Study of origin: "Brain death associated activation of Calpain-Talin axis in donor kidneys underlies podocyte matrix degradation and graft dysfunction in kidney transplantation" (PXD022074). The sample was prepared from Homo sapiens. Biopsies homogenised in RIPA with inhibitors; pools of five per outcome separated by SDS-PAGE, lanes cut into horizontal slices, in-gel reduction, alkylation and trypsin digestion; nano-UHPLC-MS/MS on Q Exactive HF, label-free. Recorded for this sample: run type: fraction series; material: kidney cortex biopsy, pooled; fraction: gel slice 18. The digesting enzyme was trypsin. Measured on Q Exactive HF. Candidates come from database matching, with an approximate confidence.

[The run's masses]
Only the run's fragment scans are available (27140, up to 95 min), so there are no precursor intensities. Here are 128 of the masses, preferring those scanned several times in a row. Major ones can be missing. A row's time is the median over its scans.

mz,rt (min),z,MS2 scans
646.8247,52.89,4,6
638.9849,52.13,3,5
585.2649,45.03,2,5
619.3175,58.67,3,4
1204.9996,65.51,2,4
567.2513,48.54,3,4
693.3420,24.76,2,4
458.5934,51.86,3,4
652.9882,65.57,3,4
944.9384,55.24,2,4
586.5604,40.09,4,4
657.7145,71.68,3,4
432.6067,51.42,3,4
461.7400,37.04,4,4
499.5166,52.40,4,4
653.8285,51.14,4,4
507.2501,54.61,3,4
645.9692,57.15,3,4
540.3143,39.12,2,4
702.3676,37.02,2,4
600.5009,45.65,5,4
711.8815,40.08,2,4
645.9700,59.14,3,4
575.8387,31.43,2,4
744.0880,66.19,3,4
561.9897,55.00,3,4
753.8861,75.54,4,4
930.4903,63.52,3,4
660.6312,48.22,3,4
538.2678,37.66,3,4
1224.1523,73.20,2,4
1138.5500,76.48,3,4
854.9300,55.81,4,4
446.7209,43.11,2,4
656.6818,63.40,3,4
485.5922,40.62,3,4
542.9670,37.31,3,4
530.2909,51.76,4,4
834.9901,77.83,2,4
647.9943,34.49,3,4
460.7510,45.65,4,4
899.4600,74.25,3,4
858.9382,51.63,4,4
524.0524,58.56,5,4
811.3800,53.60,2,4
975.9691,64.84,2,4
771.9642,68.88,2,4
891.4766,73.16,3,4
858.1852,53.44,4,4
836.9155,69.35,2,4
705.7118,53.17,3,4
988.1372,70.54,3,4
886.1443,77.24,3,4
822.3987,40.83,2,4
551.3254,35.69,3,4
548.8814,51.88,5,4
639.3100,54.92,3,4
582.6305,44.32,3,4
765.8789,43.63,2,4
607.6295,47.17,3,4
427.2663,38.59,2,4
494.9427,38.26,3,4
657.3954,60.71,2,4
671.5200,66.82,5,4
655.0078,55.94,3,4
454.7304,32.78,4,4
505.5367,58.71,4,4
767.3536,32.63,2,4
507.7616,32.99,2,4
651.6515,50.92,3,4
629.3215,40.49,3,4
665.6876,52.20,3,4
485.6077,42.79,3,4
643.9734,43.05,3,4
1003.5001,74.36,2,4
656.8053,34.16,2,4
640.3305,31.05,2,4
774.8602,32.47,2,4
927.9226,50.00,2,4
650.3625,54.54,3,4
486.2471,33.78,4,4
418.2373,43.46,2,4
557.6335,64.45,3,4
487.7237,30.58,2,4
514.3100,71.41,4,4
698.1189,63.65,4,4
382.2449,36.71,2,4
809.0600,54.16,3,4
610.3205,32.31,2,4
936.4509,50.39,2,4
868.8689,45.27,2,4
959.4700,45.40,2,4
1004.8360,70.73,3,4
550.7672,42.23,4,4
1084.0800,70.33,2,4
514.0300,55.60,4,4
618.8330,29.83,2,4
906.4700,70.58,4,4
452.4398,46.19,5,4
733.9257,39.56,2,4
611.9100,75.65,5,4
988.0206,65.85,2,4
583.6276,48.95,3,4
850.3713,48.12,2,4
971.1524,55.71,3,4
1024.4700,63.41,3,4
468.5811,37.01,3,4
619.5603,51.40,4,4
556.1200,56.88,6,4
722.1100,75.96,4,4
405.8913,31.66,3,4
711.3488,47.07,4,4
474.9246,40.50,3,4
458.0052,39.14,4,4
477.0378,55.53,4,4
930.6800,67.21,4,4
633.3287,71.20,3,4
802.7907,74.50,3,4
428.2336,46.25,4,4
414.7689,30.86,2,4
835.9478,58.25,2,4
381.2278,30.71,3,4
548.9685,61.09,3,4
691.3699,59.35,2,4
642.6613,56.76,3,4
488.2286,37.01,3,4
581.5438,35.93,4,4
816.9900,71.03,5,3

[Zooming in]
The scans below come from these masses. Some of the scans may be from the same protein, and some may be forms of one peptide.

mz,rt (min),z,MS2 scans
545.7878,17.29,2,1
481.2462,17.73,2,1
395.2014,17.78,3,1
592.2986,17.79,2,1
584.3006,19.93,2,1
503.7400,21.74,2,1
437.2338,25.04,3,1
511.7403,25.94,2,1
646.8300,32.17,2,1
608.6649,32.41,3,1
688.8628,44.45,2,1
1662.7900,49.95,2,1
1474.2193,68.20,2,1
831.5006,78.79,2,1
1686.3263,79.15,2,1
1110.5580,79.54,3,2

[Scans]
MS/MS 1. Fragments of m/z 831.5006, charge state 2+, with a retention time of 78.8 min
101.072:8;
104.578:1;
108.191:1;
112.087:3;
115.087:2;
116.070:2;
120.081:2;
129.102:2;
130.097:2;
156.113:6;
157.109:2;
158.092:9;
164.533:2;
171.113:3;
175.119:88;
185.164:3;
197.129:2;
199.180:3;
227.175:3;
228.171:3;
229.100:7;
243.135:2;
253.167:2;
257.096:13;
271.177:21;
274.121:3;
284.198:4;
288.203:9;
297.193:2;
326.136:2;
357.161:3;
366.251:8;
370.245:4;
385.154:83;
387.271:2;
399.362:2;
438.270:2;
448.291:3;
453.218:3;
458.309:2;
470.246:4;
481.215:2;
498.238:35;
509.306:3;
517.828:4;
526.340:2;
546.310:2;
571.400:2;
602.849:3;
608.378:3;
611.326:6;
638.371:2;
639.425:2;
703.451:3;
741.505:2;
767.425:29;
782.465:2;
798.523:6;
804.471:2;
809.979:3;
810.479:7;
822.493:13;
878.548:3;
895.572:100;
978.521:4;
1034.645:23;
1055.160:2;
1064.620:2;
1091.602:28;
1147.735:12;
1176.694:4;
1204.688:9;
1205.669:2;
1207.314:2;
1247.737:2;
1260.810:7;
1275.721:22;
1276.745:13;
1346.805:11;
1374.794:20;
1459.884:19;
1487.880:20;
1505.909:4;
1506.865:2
Sequence: C[Pyro-carbamidomethyl]LQLLRPGGILAVLR 75%; alternatively another sequence or form 25%
Interpreted peaks: 175.119 is y1, 288.203 is y2, 387.271 is y3, 458.309 is y4, 741.505 is y7, 798.523 is y8, 895.572 is y9, 448.291 is y9²⁺, 526.340 is y10²⁺, 639.425 is y12²⁺, 703.451 is y13²⁺, 257.096 is b2, 385.154 is b3, 498.238 is b4, 611.326 is b5, 767.425 is b6, 978.521 is b9, 1091.602 is b10, 546.310 is b10²⁺, 1204.688 is b11, 602.849 is b11²⁺, 1275.721 is b12, 638.371 is b12²⁺, 1374.794 is b13, 1487.880 is b14, 157.109 is y1-H2O, 158.092 is y1-NH3, 271.177 is y2-NH3, 370.245 is y3-NH3, 878.548 is y9-NH3, 1034.645 is y10-NH3, 517.828 is y10-NH3²⁺, 1147.735 is y11-NH3, 1260.810 is y12-NH3, 481.215 is b4-NH3, 229.100 is a2, 357.161 is a3, 470.246 is a4, 1176.694 is a11, 1247.737 is a12, 1346.805 is a13, 1459.884 is a14, 822.493 is p-H2O²⁺, 171.113 is int(GI), 199.180 is int(LL-CO), 227.175 is int(LL), 284.198 is int(GIL), 438.270 is int(PGGIL), 509.306 is int(PGGILA), 101.072 is imm(Q), 112.087 is imm(R-NH3)

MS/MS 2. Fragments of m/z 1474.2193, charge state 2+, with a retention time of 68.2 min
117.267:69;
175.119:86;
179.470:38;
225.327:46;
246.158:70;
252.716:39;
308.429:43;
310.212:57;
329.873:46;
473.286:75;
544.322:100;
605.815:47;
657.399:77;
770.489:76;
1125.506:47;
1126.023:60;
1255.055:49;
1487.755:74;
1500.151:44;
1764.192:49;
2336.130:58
Sequence: LLTLEQPQGDSM[Oxidation]MTC[Carbamidomethyl]EQAQLLANLAR 45%; alternatively LLTLEQPQGDSMM[Oxidation]TC[Carbamidomethyl]EQAQLLANLAR 45%
The site of the modification is ambiguous.
Interpreted peaks for the first candidate: 175.119 is y1, 246.158 is y2, 473.286 is y4, 544.322 is y5, 657.399 is y6, 770.489 is y7, 1487.755 is y13, 1125.506 is y20²⁺, 310.212 is b3-H2O

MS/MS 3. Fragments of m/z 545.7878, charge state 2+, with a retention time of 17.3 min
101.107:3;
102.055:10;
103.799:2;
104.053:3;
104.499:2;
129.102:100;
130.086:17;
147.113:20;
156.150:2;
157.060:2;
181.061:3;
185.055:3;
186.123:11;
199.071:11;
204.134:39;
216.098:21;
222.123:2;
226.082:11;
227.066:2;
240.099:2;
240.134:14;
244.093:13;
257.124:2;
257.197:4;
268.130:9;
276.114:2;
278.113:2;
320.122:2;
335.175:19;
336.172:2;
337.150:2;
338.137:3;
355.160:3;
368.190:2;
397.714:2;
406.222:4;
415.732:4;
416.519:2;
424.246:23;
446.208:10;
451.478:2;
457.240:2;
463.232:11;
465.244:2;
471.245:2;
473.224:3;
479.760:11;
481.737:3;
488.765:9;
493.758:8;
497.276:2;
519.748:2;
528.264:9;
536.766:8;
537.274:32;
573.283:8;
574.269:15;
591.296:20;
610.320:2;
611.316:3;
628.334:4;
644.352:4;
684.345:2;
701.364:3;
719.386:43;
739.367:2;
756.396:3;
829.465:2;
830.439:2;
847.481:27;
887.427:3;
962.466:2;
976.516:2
Sequence: NEKKQQMGK 99%
Interpreted peaks: 147.113 is y1, 204.134 is y2, 335.175 is y3, 463.232 is y4, 591.296 is y5, 719.386 is y6, 847.481 is y7, 424.246 is y7²⁺, 976.516 is y8, 488.765 is y8²⁺, 244.093 is b2, 628.334 is b5, 756.396 is b6, 887.427 is b7, 129.102 is y1-H2O, 130.086 is y1-NH3, 186.123 is y2-H2O, 446.208 is y4-NH3, 574.269 is y5-NH3, 415.732 is y7-NH3²⁺, 479.760 is y8-H2O²⁺, 226.082 is b2-H2O, 227.066 is b2-NH3, 355.160 is b3-NH3, 610.320 is b5-H2O, 611.316 is b5-NH3, 739.367 is b6-NH3, 216.098 is a2, 537.274 is p-NH3²⁺, 257.124 is int(QQ), 257.197 is int(KK), 101.107 is imm(K), 102.055 is imm(E), 104.053 is imm(M)

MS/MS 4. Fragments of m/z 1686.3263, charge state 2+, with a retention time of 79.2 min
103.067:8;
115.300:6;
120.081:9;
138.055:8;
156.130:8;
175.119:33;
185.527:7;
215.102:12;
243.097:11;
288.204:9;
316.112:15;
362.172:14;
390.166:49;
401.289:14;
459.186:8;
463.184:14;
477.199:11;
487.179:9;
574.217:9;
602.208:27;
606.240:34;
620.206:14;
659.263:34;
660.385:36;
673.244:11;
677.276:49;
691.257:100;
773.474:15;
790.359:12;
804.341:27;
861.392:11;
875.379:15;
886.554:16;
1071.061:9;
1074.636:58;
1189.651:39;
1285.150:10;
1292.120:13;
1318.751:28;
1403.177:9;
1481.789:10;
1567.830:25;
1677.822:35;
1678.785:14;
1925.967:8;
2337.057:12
Sequence: [Acetyl]-TAFDEAIAELDTLNEESYKDSTLIMQLLR 85%; alternatively another sequence or form 15%
Interpreted peaks: 175.119 is y1, 288.204 is y2, 401.289 is y3, 660.385 is y5, 773.474 is y6, 886.554 is y7, 1074.636 is y9, 1189.651 is y10, 1567.830 is y13, 215.102 is b2, 362.172 is b3, 477.199 is b4, 606.240 is b5, 677.276 is b6, 790.359 is b7, 861.392 is b8, 459.186 is b4-H2O, 659.263 is b6-H2O, 1677.822 is p-NH3²⁺, 316.112 is int(DEA), 463.184 is int(AFDE), 120.081 is imm(F)

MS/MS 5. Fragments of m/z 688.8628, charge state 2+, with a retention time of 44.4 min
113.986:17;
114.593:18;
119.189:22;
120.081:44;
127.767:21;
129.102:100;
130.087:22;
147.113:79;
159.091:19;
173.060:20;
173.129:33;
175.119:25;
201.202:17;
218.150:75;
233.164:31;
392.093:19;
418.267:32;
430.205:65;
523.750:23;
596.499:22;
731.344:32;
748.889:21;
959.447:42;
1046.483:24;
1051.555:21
Sequence: TRGDGPFLDSLAK 99%
Interpreted peaks: 147.113 is y1, 218.150 is y2, 418.267 is y4, 430.205 is b4, 731.344 is b7, 959.447 is b9, 1046.483 is b10, 523.750 is b10²⁺, 129.102 is y1-H2O, 130.087 is y1-NH3, 120.081 is imm(F)

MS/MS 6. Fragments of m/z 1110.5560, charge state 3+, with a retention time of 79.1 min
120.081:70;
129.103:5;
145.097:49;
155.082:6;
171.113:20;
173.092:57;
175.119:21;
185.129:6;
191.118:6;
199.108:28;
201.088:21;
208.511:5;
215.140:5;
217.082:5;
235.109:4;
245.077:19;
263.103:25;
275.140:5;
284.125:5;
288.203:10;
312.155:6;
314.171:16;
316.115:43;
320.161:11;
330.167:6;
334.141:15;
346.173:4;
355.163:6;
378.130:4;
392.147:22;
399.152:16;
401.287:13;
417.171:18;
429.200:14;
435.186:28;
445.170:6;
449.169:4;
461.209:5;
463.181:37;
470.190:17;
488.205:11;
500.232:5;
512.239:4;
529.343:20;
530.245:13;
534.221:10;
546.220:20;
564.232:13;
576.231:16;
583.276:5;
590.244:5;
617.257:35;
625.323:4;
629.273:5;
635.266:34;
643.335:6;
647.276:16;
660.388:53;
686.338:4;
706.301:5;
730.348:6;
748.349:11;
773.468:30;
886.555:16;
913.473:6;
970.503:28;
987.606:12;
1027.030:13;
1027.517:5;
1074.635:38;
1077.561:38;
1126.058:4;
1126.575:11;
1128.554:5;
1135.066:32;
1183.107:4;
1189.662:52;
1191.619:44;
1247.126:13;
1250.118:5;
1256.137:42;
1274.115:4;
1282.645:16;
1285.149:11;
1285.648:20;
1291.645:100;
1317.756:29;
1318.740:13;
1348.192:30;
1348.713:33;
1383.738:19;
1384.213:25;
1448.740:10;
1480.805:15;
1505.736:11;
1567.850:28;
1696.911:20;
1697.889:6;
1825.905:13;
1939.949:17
Compared with scan 4, the neutral mass is about 41.99 Da lighter. Recurring here: that scan's y2, y3, y5, y6, y7, y9, y10 and y13.
Sequence: TAFDEAIAELDTLNEESYKDSTLIMQLLR 99%
Interpreted peaks: 175.119 is y1, 288.203 is y2, 401.287 is y3, 529.343 is y4, 660.388 is y5, 773.468 is y6, 886.555 is y7, 987.606 is y8, 1074.635 is y9, 1189.662 is y10, 1317.756 is y11, 1480.805 is y12, 1567.850 is y13, 1696.911 is y14, 1825.905 is y15, 913.473 is y15²⁺, 1939.949 is y16, 970.503 is y16²⁺, 1027.030 is y17²⁺, 1077.561 is y18²⁺, 1135.066 is y19²⁺, 1191.619 is y20²⁺, 1256.137 is y21²⁺, 1291.645 is y22²⁺, 1348.192 is y23²⁺, 1383.738 is y24²⁺, 1505.736 is y26²⁺, 173.092 is b2, 320.161 is b3, 435.186 is b4, 564.232 is b5, 635.266 is b6, 748.349 is b7, 1126.058 is y19-H2O²⁺, 1126.575 is y19-NH3²⁺, 1183.107 is y20-NH3²⁺, 1247.126 is y21-H2O²⁺, 1282.645 is y22-H2O²⁺, 155.082 is b2-H2O, 417.171 is b4-H2O, 546.220 is b5-H2O, 617.257 is b6-H2O, 730.348 is b7-H2O, 145.097 is a2, 185.129 is int(AI), 201.088 is int(EA), 215.140 is int(TL), 217.082 is int(DT), 235.109 is int(FD-CO), 245.077 is int(DE), 263.103 is int(FD), 312.155 is int(LDT-H2O), 314.171 is int(EAI), 316.115 is int(DEA), 330.167 is int(LDT), 334.141 is int(AFD), 392.147 is int(FDE), 429.200 is int(DEAI), 463.181 is int(AFDE), 120.081 is imm(F)

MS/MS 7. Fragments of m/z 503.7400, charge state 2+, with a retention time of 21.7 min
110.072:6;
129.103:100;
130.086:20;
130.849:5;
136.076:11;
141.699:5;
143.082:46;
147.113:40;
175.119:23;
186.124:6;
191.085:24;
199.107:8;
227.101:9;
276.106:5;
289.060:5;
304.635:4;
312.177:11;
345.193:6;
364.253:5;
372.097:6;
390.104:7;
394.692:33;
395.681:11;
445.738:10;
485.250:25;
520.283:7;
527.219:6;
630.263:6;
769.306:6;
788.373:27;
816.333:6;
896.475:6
Sequence: unknown

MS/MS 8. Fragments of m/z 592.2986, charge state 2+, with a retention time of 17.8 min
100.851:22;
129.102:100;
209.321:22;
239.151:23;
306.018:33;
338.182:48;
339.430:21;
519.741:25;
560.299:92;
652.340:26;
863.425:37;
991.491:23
Sequence: KQQM[Oxidation]GKEYR 90%
Interpreted peaks: 338.182 is y2, 652.340 is y5, 991.491 is y8-CH4SO, 519.741 is y8-NH3²⁺, 239.151 is b2-H2O, 560.299 is p-CH4SO²⁺

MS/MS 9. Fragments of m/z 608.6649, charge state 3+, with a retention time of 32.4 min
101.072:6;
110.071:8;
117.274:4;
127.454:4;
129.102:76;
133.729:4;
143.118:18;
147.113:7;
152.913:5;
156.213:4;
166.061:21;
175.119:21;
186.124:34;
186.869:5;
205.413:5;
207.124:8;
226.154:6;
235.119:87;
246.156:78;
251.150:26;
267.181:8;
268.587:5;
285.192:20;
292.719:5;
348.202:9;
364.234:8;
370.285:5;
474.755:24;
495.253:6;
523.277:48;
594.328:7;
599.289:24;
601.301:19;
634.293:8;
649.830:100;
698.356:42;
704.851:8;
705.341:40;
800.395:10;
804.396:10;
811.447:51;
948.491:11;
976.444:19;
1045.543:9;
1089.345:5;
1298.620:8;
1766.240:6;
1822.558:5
Sequence: GKVLQPPKGDVAAEC[Carbamidomethyl]VR 99%
Interpreted peaks: 175.119 is y1, 634.293 is y5, 705.341 is y6, 804.396 is y7, 976.444 is y9, 601.301 is y11²⁺, 649.830 is y12²⁺, 186.124 is b2, 285.192 is b3, 704.851 is y13-H2O²⁺, 267.181 is b3-H2O, 495.253 is int(PPKGD), 594.328 is int(PPKGDV), 101.072 is imm(Q)

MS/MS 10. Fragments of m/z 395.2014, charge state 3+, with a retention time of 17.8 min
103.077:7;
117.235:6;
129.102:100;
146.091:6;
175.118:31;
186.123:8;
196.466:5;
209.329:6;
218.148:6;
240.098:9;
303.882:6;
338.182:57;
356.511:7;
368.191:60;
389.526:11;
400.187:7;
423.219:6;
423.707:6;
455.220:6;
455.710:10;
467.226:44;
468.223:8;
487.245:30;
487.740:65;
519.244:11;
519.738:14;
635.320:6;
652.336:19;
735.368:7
Sequence: KQQM[Oxidation]GKEYR 99%
Interpreted peaks: 175.118 is y1, 338.182 is y2, 467.226 is y3, 652.336 is y5, 400.187 is y6²⁺, 423.707 is b7²⁺, 635.320 is y5-NH3, 455.220 is y7-H2O²⁺, 455.710 is y7-NH3²⁺, 519.244 is y8-H2O²⁺, 519.738 is y8-NH3²⁺, 368.191 is b3-NH3, 389.526 is p-NH3³⁺, 186.123 is int(GK)

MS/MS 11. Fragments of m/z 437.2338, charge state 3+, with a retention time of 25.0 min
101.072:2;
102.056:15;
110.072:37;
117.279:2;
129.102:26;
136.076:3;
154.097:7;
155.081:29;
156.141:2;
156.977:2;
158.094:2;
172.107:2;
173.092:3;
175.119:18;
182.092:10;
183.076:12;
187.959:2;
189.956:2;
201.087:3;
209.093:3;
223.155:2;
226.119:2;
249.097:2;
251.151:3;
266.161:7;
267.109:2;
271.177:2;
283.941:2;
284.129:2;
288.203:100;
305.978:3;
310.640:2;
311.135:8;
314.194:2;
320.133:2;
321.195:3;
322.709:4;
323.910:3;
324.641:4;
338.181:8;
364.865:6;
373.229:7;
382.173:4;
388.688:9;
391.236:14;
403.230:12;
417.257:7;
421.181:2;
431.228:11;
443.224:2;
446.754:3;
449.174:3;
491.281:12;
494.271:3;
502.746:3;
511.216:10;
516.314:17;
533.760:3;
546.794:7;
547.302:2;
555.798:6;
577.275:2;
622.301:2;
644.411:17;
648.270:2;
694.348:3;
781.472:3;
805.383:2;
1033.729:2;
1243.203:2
Sequence: QAEAEHKIDLR 99%
Interpreted peaks: 175.119 is y1, 288.203 is y2, 403.230 is y3, 516.314 is y4, 644.411 is y5, 322.709 is y5²⁺, 781.472 is y6, 391.236 is y6²⁺, 491.281 is y8²⁺, 555.798 is y9²⁺, 158.094 is y1-NH3, 271.177 is y2-NH3, 314.194 is y5-NH3²⁺, 446.754 is y7-H2O²⁺, 546.794 is y9-H2O²⁺, 182.092 is b2-H2O, 183.076 is b2-NH3, 311.135 is b3-H2O, 382.173 is b4-H2O, 511.216 is b5-H2O, 648.270 is b6-H2O, 324.641 is b6-H2O²⁺, 388.688 is b7-H2O²⁺, 502.746 is b9-H2O²⁺, 101.072 is a1, 172.107 is a2, 431.228 is p-H2O³⁺, 173.092 is int(AE-CO), 201.087 is int(AE), 249.097 is int(EH-H2O), 266.161 is int(HK), 267.109 is int(EH), 494.271 is int(HKID), 102.056 is imm(E), 110.072 is imm(H)

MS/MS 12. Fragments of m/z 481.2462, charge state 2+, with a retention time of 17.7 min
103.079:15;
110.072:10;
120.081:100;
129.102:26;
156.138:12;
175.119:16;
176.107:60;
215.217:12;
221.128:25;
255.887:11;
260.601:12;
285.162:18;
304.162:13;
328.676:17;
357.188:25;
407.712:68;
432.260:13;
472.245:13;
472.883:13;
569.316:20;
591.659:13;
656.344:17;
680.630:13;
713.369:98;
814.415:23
Sequence: FTGSHKER 99%
Interpreted peaks: 175.119 is y1, 304.162 is y2, 432.260 is y3, 569.316 is y4, 285.162 is y4²⁺, 656.344 is y5, 328.676 is y5²⁺, 713.369 is y6, 357.188 is y6²⁺, 814.415 is y7, 407.712 is y7²⁺, 221.128 is a2, 472.245 is p-H2O²⁺, 110.072 is imm(H), 120.081 is imm(F)

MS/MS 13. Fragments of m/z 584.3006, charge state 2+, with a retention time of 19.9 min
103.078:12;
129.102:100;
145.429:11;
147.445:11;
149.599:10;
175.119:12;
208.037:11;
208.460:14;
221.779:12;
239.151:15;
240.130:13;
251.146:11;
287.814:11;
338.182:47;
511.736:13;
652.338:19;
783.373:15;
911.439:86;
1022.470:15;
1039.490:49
Relative to scan 10, the neutral mass is about 16.00 Da lighter. Recurring here: that scan's y1, y2 and y5.
Sequence: KQQMGKEYR 99%
Interpreted peaks: 175.119 is y1, 338.182 is y2, 652.338 is y5, 783.373 is y6, 911.439 is y7, 1039.490 is y8, 1022.470 is y8-NH3, 511.736 is y8-NH3²⁺, 239.151 is b2-H2O, 240.130 is b2-NH3

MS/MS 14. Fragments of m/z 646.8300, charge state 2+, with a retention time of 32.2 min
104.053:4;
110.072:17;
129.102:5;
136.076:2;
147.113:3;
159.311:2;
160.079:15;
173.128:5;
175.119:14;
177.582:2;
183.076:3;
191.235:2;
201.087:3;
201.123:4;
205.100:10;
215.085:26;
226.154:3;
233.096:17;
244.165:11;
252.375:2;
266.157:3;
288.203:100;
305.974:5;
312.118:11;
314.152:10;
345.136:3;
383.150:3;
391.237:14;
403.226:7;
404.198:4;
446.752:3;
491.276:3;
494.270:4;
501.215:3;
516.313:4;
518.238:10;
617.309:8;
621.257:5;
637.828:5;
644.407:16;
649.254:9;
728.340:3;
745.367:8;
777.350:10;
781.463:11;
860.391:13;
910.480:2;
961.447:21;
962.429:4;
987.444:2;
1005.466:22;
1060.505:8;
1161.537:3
Relative to scan 11, the neutral mass is about 17.03 Da lighter. The peaks in common include scan 11's y1, y2, y3, y4, y5, y6, y6²⁺ and y8²⁺.
Sequence: [Gln->pyro-Glu]-QAEAEHKIDLR 90%
Interpreted peaks: 175.119 is y1, 288.203 is y2, 403.226 is y3, 516.313 is y4, 644.407 is y5, 781.463 is y6, 391.237 is y6²⁺, 491.276 is y8²⁺, 183.076 is b2, 312.118 is b3, 649.254 is b6, 777.350 is b7, 1005.466 is b9, 446.752 is y7-H2O²⁺, 987.444 is b9-H2O, 621.257 is a6, 637.828 is p-H2O²⁺, 201.087 is int(AE), 494.270 is int(HKID), 110.072 is imm(H)
Another precursor seems to contribute: MTVTDQVNC[Carbamidomethyl]PK, 2+, precursor 646.80. Ions: 147.113 is y1, 233.096 is b2, 244.165 is y2, 404.198 is y3, 518.238 is y4, 617.309 is y5, 745.367 is y6, 860.391 is y7, 1060.505 is y9

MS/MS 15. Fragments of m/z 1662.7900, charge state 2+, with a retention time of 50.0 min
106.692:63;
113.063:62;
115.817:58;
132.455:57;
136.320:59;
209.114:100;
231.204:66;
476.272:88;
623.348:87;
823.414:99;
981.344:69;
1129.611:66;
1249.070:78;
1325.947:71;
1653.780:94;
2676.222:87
Sequence: YLSEVASGDNKQTTVSNSQQAYQEAFEISK via the M+2 peak 35%; alternatively YLSEVASGDN[Deamidated]KQTTVSNSQQAYQEAFEISK via the M+1 peak 10%; alternatively YLSEVASGDNKQTTVSN[Deamidated]SQQAYQEAFEISK via the M+1 peak 5%; alternatively another sequence or form 50%
The 1 Da shift has two readings: isotope or deamidation.
Interpreted peaks for the first candidate: 476.272 is y4, 623.348 is y5, 823.414 is y7

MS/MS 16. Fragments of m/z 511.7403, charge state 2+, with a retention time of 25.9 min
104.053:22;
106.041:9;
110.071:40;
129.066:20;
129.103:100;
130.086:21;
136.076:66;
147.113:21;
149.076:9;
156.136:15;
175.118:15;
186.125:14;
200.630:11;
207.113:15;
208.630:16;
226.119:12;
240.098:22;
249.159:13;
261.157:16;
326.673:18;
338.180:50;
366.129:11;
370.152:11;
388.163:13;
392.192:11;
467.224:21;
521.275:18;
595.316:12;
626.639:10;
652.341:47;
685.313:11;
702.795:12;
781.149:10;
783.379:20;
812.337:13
Relative to scan 13, the neutral mass is about 145.12 Da lighter. Recurring here: that scan's y1, y2, y5 and y6.
Sequence: [Gln->pyro-Glu]-QQMGKEYR 99%
Interpreted peaks: 175.118 is y1, 338.180 is y2, 467.224 is y3, 595.316 is y4, 652.341 is y5, 326.673 is y5²⁺, 783.379 is y6, 392.192 is y6²⁺, 240.098 is b2, 186.125 is int(GK), 104.053 is imm(M), 136.076 is imm(Y)

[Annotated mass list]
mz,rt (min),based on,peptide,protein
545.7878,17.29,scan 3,NEKKQQMGK,YWHAB
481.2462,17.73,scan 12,FTGSHKER,TPPP
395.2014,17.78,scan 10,KQQM[Oxidation]GKEYR,YWHAB
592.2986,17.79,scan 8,KQQM[Oxidation]GKEYR,YWHAB
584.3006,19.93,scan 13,KQQMGKEYR,YWHAB
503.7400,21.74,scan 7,unknown,-
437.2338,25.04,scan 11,QAEAEHKIDLR,COMTD1
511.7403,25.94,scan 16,[Gln->pyro-Glu]-QQMGKEYR,YWHAB
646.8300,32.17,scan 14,[Gln->pyro-Glu]-QAEAEHKIDLR,COMTD1
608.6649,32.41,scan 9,GKVLQPPKGDVAAEC[Carbamidomethyl]VR,COMTD1
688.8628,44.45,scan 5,TRGDGPFLDSLAK,ARPIN
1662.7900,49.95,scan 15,YLSEVASGDNKQTTVSNSQQAYQEAFEISK via the M+2 peak (only a guess),"YWHAB, if the peptide is right"
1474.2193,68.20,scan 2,LLTLEQPQGDSM[Oxidation]MTC[Carbamidomethyl]EQAQLLANLAR (site uncertain),COMTD1
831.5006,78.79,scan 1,C[Pyro-carbamidomethyl]LQLLRPGGILAVLR (uncertain),"COMTD1, if the peptide is right"
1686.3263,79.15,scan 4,[Acetyl]-TAFDEAIAELDTLNEESYKDSTLIMQLLR,YWHAB
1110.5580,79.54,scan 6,TAFDEAIAELDTLNEESYKDSTLIMQLLR,YWHAB

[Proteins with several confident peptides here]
- Scans 2, 9, 11 and 14: 3 peptides of Catechol O-methyltransferase domain-containing protein 1 (COMTD1, Q86VU5). These scans cover residues 74-99, 149-159 and 217-233 of its 262 residues. Scan 1 may belong here too.
- Scans 3, 4, 6, 8, 10, 13 and 16: 4 peptides of 14-3-3 protein beta/alpha (YWHAB, P31946). These scans cover residues 74-85 and 196-224 of its 246 residues. Scan 15 may belong here too.